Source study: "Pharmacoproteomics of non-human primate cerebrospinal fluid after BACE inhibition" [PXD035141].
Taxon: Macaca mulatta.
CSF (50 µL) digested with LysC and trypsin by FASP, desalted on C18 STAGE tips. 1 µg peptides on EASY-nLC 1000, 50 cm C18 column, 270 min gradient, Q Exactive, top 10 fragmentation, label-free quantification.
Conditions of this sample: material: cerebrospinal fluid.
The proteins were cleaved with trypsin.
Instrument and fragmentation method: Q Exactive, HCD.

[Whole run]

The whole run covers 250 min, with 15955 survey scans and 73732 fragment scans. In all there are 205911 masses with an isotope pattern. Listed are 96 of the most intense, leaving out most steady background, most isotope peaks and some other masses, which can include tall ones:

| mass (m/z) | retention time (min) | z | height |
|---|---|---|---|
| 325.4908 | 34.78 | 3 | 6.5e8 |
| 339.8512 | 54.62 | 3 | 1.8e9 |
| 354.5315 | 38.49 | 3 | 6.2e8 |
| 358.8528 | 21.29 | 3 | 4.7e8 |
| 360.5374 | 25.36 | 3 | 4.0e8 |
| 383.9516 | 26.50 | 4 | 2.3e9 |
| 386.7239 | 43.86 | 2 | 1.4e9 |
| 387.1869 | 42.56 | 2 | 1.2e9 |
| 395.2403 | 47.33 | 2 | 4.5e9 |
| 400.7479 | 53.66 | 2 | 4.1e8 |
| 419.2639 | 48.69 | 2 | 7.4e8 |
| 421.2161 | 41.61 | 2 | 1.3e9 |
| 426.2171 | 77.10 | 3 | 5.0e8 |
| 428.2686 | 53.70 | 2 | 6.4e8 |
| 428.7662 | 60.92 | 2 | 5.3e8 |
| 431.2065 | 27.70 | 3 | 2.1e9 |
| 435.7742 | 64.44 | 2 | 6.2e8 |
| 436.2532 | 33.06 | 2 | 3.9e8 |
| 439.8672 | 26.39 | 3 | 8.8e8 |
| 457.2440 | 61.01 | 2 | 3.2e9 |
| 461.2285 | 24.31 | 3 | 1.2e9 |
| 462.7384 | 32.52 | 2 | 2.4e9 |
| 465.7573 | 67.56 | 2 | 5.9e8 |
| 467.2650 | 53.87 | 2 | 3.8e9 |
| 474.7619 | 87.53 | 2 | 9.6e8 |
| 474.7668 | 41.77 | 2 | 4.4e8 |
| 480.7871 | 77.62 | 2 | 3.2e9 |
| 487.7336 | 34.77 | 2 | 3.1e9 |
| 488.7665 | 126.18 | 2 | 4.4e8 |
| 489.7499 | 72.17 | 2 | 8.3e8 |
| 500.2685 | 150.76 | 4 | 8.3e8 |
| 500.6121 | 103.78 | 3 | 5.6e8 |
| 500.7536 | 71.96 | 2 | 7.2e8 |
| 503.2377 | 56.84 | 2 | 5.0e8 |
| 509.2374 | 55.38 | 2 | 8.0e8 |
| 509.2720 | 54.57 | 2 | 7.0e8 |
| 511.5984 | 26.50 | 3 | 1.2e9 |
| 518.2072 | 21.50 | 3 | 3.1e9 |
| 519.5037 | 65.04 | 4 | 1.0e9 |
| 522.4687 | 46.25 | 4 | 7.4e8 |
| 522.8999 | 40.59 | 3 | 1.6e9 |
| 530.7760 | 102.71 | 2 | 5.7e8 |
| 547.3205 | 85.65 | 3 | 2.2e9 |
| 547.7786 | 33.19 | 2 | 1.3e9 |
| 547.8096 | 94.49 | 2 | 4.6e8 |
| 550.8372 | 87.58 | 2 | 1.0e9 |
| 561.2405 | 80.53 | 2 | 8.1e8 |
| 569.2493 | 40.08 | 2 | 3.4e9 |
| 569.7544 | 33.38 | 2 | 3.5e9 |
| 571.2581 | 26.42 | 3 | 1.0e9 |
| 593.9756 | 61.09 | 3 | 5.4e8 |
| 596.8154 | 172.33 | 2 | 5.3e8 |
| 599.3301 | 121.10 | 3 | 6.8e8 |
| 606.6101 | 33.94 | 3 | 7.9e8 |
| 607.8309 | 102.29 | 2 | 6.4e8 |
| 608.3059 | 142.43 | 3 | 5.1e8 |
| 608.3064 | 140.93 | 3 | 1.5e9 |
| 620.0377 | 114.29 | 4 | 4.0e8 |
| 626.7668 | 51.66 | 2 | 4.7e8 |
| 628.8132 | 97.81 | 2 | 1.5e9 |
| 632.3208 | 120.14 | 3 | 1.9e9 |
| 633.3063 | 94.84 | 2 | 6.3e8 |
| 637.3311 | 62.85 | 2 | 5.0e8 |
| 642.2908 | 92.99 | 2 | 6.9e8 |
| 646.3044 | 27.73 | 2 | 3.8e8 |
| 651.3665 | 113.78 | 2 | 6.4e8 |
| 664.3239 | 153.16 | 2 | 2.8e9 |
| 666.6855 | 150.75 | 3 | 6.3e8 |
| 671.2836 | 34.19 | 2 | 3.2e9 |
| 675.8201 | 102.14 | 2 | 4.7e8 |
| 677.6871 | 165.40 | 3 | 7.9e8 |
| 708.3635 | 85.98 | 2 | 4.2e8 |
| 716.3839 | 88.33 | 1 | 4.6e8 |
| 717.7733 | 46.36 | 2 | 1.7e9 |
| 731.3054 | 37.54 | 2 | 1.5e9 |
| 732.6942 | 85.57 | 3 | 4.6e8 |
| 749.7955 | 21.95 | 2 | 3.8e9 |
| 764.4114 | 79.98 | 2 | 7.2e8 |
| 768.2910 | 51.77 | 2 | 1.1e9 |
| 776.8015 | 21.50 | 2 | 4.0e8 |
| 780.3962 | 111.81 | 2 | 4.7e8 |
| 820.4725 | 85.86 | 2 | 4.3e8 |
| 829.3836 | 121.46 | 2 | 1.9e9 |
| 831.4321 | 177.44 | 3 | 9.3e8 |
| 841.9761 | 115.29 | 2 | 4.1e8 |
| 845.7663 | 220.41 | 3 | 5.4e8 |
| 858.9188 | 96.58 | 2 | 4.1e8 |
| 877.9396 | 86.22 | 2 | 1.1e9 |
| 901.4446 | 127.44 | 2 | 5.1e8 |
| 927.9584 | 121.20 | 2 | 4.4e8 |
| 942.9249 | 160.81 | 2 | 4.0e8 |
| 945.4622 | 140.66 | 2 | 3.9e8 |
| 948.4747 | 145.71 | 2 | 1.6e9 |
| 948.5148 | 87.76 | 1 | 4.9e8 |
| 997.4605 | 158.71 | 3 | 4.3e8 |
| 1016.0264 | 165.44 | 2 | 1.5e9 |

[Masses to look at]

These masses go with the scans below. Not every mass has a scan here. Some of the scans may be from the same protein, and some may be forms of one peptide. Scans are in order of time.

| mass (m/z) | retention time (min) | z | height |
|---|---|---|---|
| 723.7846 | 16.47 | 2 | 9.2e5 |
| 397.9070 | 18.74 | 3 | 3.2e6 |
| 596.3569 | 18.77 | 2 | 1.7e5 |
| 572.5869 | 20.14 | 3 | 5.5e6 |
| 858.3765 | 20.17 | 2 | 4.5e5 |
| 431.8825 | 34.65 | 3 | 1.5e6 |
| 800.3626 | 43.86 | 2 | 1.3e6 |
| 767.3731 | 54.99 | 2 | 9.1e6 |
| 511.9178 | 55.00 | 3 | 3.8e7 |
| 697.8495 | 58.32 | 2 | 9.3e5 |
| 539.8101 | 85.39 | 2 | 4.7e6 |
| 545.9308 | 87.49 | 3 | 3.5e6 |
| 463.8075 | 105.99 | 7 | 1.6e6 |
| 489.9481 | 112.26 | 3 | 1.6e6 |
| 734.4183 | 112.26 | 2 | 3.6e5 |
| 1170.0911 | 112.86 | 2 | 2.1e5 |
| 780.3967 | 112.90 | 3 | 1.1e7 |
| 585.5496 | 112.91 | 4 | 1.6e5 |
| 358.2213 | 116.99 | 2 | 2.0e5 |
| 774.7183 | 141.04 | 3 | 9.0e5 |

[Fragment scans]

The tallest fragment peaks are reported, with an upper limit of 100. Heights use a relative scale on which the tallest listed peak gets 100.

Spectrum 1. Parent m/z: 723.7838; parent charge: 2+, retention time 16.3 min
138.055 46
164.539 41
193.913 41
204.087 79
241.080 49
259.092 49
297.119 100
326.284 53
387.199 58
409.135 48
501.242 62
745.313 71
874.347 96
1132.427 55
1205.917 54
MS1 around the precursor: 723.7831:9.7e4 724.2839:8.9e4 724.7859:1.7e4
Assignment: EGQEEEEDNPDR
ID confidence: probable, 90%
Identified fragments: 387.199 y3, 501.242 y4, 745.313 y6, 874.347 y7, 1132.427 y9, 297.119 b3-H2O, 241.080 int(EE-H2O), 259.092 int(EE)

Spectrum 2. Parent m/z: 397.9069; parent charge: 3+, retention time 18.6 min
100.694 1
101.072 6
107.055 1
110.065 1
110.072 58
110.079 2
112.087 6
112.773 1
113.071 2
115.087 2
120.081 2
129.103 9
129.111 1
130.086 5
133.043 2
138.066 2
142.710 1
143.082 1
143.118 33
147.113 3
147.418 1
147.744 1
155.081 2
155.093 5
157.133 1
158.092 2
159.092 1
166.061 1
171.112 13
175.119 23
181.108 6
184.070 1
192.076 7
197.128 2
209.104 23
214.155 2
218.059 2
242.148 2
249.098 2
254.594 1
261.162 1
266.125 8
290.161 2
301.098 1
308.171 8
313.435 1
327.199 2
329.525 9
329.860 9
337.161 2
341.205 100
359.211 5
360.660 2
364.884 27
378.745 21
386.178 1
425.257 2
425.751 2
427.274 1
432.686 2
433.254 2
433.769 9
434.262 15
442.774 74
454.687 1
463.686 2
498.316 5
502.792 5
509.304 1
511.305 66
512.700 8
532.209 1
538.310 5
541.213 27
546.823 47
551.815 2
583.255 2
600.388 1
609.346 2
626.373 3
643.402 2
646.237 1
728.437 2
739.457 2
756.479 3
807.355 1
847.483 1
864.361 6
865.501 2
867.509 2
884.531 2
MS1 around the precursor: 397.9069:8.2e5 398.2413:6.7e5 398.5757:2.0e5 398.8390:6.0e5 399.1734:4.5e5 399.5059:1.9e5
Assignment: VAHQLQALRR
ID confidence: confident, 99%
Identified fragments: 175.119 y1, 643.402 y5, 756.479 y6, 378.745 y6++, 884.531 y7, 442.774 y7++, 511.305 y8++, 341.205 y8+++, 546.823 y9++, 364.884 y9+++, 171.112 b2, 308.171 b3, 509.304 b9++, 158.092 y1-NH3, 427.274 y3-NH3, 498.316 y4-NH3, 626.373 y5-NH3, 739.457 y6-NH3, 867.509 y7-NH3, 434.262 y7-NH3++, 502.792 y8-NH3++, 538.310 y9-NH3++, 290.161 b3-H2O, 143.118 a2, 181.108 int(AH-CO), 209.104 int(AH), 214.155 int(QL-CO), 242.148 int(QL), 266.125 int(HQ), 337.161 int(AHQ), 101.072 imm(Q), 110.072 imm(H), 112.087 imm(R-NH3)

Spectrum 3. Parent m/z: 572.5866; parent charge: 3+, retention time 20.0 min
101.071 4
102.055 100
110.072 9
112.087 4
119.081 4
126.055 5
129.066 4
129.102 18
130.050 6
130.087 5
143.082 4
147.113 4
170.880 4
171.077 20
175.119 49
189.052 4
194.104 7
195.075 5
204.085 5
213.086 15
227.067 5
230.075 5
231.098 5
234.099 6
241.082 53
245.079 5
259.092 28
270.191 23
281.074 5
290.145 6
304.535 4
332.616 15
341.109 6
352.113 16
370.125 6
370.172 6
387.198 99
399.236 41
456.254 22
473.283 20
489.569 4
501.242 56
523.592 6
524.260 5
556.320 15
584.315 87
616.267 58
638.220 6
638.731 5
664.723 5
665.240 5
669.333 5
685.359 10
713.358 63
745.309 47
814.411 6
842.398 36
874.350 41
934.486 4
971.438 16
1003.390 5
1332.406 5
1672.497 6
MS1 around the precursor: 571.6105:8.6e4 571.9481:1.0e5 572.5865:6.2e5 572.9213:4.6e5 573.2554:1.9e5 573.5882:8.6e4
Relative to scan 1, the neutral mass is about 269.18 Da heavier. Recurring here: scan 1's y3, y4, y6 and y7.
Assignment: RLEGQEEEEDNPDR
ID confidence: confident, 99%
Identified fragments: 175.119 y1, 290.145 y2, 387.198 y3, 194.104 y3++, 501.242 y4, 616.267 y5, 745.309 y6, 874.350 y7, 1003.390 y8, 270.191 b2, 399.236 b3, 456.254 b4, 584.315 b5, 713.358 b6, 842.398 b7, 971.438 b8, 370.172 y3-NH3, 556.320 a5, 685.359 a6, 213.086 int(PD), 227.067 int(ED-H2O), 230.075 int(DN), 231.098 int(EE-CO), 241.082 int(EE-H2O), 245.079 int(ED), 259.092 int(EE), 101.071 imm(Q), 102.055 imm(E), 112.087 imm(R-NH3)

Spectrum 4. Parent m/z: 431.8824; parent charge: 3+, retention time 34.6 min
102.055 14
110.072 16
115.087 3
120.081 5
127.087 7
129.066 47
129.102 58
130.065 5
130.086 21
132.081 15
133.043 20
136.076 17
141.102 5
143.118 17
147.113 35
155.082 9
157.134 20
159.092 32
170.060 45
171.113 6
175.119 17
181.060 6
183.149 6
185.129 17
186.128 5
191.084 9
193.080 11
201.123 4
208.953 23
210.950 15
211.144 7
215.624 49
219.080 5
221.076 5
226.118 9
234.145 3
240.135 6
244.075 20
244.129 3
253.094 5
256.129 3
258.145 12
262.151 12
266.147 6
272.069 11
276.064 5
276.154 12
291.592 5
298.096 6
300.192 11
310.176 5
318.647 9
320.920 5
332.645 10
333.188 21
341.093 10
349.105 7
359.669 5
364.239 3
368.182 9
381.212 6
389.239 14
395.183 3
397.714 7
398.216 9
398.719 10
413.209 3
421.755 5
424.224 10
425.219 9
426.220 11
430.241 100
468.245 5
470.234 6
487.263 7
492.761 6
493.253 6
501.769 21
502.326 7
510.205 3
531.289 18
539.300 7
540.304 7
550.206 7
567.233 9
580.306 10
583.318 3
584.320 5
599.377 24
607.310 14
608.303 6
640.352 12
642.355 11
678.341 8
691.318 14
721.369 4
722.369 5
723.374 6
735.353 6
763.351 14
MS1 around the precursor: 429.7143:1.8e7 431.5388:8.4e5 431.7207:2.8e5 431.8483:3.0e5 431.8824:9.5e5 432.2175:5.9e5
Assignment: WAHDGPVTPASR
ID confidence: confident, 99%
Identified fragments: 175.119 y1, 262.151 y2, 333.188 y3, 430.241 y4, 215.624 y4++, 531.289 y5, 266.147 y5++, 395.183 b3, 510.205 b4, 567.233 b5, 332.645 b6++, 763.351 b7, 735.353 a7, 256.129 int(PAS), 110.072 imm(H), 159.092 imm(W)

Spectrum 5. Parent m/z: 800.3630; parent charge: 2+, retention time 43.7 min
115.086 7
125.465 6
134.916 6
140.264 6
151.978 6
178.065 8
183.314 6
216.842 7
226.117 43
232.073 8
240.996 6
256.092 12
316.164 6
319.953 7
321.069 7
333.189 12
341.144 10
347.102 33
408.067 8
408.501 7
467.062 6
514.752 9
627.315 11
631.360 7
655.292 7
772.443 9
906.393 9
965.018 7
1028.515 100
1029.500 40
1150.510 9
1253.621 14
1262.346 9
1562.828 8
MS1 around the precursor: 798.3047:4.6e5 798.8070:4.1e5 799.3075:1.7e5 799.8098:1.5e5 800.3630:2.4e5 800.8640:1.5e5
Assignment: AC(+57.02)DPQPNGENAISAR
ID confidence: probable, 90%
Identified fragments: 333.189 y3, 631.360 y6, 1028.515 y10, 514.752 y10++, 1253.621 y12, 627.315 y12++, 232.073 b2, 347.102 b3, 316.164 y3-NH3, 226.117 int(PQ), 341.144 int(DPQ)

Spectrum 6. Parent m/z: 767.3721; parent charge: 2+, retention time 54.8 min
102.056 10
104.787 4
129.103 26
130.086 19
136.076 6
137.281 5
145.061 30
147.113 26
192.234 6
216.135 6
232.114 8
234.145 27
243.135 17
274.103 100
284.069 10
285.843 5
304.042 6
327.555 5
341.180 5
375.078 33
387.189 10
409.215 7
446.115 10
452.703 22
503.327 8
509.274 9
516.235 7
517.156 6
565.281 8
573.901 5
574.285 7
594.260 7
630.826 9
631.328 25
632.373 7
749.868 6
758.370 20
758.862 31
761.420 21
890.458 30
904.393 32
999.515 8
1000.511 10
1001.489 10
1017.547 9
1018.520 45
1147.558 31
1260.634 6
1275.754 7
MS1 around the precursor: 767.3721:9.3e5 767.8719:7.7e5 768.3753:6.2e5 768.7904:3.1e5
Assignment: SGELEQEEERLSK
ID confidence: confident, 99%
Identified fragments: 147.113 y1, 234.145 y2, 503.327 y4, 632.373 y5, 761.420 y6, 890.458 y7, 1018.520 y8, 1147.558 y9, 574.285 y9++, 1260.634 y10, 630.826 y10++, 145.061 b2, 274.103 b3, 387.189 b4, 516.235 b5, 594.260 b10++, 129.103 y1-H2O, 130.086 y1-NH3, 216.135 y2-H2O, 1000.511 y8-H2O, 1001.489 y8-NH3, 565.281 y9-H2O++, 758.370 parent-H2O++, 758.862 parent-NH3++, 243.135 int(EL), 102.056 imm(E)

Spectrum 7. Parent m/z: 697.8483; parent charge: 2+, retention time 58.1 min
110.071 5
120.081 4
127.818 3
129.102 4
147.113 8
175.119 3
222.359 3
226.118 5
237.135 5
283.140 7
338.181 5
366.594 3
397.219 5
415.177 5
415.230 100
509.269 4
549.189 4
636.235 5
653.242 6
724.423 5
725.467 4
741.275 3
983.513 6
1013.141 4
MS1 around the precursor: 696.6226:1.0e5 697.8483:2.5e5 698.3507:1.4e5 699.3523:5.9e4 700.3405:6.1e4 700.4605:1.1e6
Assignment: EGPQGDSPLVPGNK
ID confidence: probable, 90%
Identified fragments: 147.113 y1, 415.230 y4, 724.423 y7, 983.513 y10, 129.102 y1-H2O, 397.219 y4-H2O, 653.242 b7-H2O, 226.118 int(PQ), 283.140 int(GPQ)

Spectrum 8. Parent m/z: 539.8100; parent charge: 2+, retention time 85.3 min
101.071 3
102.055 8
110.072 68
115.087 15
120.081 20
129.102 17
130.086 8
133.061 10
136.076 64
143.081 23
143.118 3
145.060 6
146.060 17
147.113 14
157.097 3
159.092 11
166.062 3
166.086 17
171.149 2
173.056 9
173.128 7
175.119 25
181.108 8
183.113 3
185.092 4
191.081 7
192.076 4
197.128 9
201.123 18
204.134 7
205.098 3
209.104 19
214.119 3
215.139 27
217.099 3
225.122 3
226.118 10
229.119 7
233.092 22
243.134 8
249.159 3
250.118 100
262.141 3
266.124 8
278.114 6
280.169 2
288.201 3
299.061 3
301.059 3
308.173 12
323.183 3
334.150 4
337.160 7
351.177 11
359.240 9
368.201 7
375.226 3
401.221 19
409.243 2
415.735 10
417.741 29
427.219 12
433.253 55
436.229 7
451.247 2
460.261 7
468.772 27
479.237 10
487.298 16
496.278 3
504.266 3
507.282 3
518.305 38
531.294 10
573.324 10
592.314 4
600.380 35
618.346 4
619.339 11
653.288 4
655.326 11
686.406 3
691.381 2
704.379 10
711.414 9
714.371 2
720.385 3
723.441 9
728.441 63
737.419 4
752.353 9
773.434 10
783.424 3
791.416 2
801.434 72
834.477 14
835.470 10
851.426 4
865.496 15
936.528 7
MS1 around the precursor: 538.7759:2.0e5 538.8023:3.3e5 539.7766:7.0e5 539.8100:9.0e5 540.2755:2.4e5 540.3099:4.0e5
Assignment: (+43.01)-VAHQLQALR
ID confidence: likely, 75%
Identified fragments: 175.119 y1, 288.201 y2, 359.240 y3, 487.298 y4, 600.380 y5, 728.441 y6, 865.496 y7, 433.253 y7++, 936.528 y8, 468.772 y8++, 143.081 b1, 214.119 b2, 351.177 b3, 479.237 b4, 592.314 b5, 720.385 b6, 791.416 b7, 711.414 y6-NH3, 460.261 y8-NH3++, 115.087 a1, 323.183 a3, 531.294 parent-NH3++, 337.160 int(AHQ), 101.071 imm(Q), 110.072 imm(H)

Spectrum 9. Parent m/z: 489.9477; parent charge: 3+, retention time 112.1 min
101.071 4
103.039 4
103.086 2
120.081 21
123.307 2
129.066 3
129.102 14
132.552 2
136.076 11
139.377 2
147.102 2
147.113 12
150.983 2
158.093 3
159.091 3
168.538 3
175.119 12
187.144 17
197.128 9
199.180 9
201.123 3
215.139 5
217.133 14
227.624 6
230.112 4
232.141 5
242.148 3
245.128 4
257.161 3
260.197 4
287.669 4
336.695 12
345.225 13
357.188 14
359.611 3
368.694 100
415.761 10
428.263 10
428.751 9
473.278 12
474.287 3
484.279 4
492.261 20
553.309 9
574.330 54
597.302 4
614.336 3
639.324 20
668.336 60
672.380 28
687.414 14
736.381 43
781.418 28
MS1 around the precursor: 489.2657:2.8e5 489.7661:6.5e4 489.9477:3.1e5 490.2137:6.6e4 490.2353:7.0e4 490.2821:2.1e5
Assignment: REAPVDLLTQIGR
ID confidence: confident, 99%
Identified fragments: 175.119 y1, 232.141 y2, 345.225 y3, 473.278 y4, 574.330 y5, 287.669 y5++, 687.414 y6, 357.188 b3, 227.624 b4++, 553.309 b5, 668.336 b6, 781.418 b7, 158.093 y1-NH3, 101.071 imm(Q)

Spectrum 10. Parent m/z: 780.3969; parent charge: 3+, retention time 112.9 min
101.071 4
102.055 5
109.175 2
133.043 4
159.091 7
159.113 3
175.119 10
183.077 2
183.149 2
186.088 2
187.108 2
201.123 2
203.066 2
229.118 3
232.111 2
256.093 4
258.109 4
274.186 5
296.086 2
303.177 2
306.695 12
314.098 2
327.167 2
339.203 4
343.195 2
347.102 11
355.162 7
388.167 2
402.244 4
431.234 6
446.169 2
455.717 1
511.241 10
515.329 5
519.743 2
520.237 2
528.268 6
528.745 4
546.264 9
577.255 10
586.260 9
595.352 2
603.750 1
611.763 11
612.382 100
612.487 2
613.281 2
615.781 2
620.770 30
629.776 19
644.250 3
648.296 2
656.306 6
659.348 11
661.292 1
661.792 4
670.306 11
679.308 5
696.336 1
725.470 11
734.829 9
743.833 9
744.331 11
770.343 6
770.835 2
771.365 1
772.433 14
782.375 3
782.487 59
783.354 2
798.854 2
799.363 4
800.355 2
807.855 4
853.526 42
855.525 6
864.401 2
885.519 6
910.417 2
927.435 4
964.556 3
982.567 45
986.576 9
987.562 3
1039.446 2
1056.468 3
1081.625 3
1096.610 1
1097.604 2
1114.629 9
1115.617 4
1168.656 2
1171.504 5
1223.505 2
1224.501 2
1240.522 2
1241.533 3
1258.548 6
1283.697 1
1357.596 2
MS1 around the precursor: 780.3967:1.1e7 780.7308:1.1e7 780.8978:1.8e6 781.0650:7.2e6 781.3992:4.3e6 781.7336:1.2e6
Assignment: QGWRPSSQEDSVEAGLPLQVR
ID confidence: confident, 99%
Identified fragments: 175.119 y1, 274.186 y2, 402.244 y3, 515.329 y4, 612.382 y5, 306.695 y5++, 725.470 y6, 782.487 y7, 853.526 y8, 982.567 y9, 1081.625 y10, 1168.656 y11, 1283.697 y12, 186.088 b2, 528.268 b4, 927.435 b8, 1056.468 b9, 528.745 b9++, 1171.504 b10, 586.260 b10++, 1258.548 b11, 629.776 b11++, 1357.596 b12, 679.308 b12++, 743.833 b13++, 807.855 b15++, 864.401 b16++, 595.352 y5-NH3, 964.556 y9-H2O, 511.241 b4-NH3, 910.417 b8-NH3, 455.717 b8-NH3++, 1039.446 b9-NH3, 519.743 b9-H2O++, 520.237 b9-NH3++, 577.255 b10-H2O++, 1240.522 b11-H2O, 1241.533 b11-NH3, 620.770 b11-H2O++, 670.306 b12-H2O++, 734.829 b13-H2O++, 770.343 b14-H2O++, 770.835 b14-NH3++, 798.854 b15-H2O++, 101.071 a1, 159.113 int(SV-CO), 187.108 int(SV), 201.123 int(VE-CO), 203.066 int(DS), 229.118 int(VE), 258.109 int(QE), 339.203 int(PLQ), 644.250 int(PSSQED), 102.055 imm(E), 159.091 imm(W), 744.331 b13++ iso1
Probable second peptide in the scan: ADC(+57.02)VQTLLLDQQR [z=2] - 303.177 y2, 347.102 b3, 431.234 y3, 446.169 b4, 546.264 y4, 659.348 y5, 772.433 y6, 885.519 y7

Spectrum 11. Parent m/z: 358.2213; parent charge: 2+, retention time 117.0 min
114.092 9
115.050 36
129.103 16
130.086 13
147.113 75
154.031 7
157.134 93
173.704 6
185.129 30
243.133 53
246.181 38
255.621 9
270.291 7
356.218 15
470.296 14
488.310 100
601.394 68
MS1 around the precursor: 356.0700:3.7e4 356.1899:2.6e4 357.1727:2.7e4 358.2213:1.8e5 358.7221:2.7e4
Assignment: GGIEIVK
ID confidence: likely, 75%
Identified fragments: 147.113 y1, 246.181 y2, 488.310 y4, 601.394 y5, 115.050 b2, 129.103 y1-H2O, 130.086 y1-NH3, 470.296 y4-H2O, 243.133 int(IE), 356.218 int(IEI)

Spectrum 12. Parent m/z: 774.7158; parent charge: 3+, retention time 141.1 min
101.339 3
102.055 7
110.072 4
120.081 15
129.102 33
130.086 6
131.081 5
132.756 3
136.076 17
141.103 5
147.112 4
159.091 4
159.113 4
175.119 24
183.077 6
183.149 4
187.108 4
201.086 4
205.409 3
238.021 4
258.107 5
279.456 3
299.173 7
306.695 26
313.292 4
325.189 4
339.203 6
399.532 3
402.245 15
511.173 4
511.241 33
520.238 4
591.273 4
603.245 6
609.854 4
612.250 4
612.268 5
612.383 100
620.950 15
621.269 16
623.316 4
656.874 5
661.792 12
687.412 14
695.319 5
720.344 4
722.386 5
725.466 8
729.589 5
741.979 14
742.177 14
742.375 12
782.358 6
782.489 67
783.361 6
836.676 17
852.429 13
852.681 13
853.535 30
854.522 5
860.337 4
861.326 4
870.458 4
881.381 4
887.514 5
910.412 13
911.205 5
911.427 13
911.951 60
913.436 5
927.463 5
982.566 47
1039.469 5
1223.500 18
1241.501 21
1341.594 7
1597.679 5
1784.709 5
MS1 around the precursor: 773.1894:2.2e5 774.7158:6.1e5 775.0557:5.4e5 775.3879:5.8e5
Relative to scan 10, this peptide measures about 17.04 Da lighter. Shared peaks include scan 10's y1, y3, y5, y5++, y6, y7, y8 and y9. Shifted by that mass, divided by the ion's charge: that scan's b8 to 910.412, b11 to 1241.501, b11++ to 621.269.
Assignment: (-17.03)-QGWRPSSQEDSVEAGLPLQVR
ID confidence: probable, 90%
Identified fragments: 175.119 y1, 402.245 y3, 612.383 y5, 306.695 y5++, 725.466 y6, 782.489 y7, 853.535 y8, 982.566 y9, 511.241 b4, 695.319 b6, 782.358 b7, 910.412 b8, 1039.469 b9, 520.238 b9++, 1241.501 b11, 621.269 b11++, 1597.679 b15, 591.273 b5-NH3, 1223.500 b11-H2O, 612.250 b11-H2O++, 661.792 b12-H2O++, 159.113 int(SV-CO), 183.077 int(EA-H2O), 187.108 int(SV), 201.086 int(EA), 258.107 int(QE), 339.203 int(PLQ), 102.055 imm(E), 159.091 imm(W)

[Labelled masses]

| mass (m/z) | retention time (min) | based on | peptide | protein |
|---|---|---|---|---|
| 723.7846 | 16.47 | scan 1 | EGQEEEEDNPDR | CHGA |
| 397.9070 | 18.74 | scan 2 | VAHQLQALRR | CHGA |
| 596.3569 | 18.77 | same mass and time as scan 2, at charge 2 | VAHQLQALRR | CHGA |
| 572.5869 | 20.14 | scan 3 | RLEGQEEEEDNPDR | CHGA |
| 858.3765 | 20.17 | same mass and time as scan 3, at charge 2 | RLEGQEEEEDNPDR | CHGA |
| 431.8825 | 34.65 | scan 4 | WAHDGPVTPASR | PLBD2 |
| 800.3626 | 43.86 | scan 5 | AC(+57.02)DPQPNGENAISAR | PLBD2 |
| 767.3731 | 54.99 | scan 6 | SGELEQEEERLSK | CHGA |
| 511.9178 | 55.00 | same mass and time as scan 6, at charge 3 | SGELEQEEERLSK | CHGA |
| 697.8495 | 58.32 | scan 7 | EGPQGDSPLVPGNK | PLBD2 |
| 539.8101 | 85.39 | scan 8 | (+43.01)-VAHQLQALR (uncertain) | CHGA, if the peptide is right |
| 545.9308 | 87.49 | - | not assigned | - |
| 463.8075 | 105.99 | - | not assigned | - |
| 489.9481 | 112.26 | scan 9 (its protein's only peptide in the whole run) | REAPVDLLTQIGR | TMEM109 (rests on one peptide) |
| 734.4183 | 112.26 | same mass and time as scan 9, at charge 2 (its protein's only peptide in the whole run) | REAPVDLLTQIGR | TMEM109 (rests on one peptide) |
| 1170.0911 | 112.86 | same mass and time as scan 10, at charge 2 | QGWRPSSQEDSVEAGLPLQVR | CHGA |
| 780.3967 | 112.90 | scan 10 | QGWRPSSQEDSVEAGLPLQVR | CHGA |
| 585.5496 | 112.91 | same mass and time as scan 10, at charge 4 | QGWRPSSQEDSVEAGLPLQVR | CHGA |
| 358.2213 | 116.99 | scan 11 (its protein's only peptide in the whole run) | GGIEIVK (uncertain) | PRP4K, if the peptide is right (rests on one peptide) |
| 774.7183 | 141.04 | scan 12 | (-17.03)-QGWRPSSQEDSVEAGLPLQVR | CHGA |

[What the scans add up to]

- Scans 1, 2, 3, 6, 10 and 12: 5 peptides of Chromogranin-A (CHGA, H9FPA7). These scans cover residues 323-335, 358-371, 393-413 and 448-457 of its 458 residues. Scan 8 may belong here too.
- Scans 4, 5 and 7: 3 peptides of Phospholipase B-like (PLBD2, A0A5F7ZMA3). These scans cover residues 49-60, 283-296 and 494-508 of its 653 residues.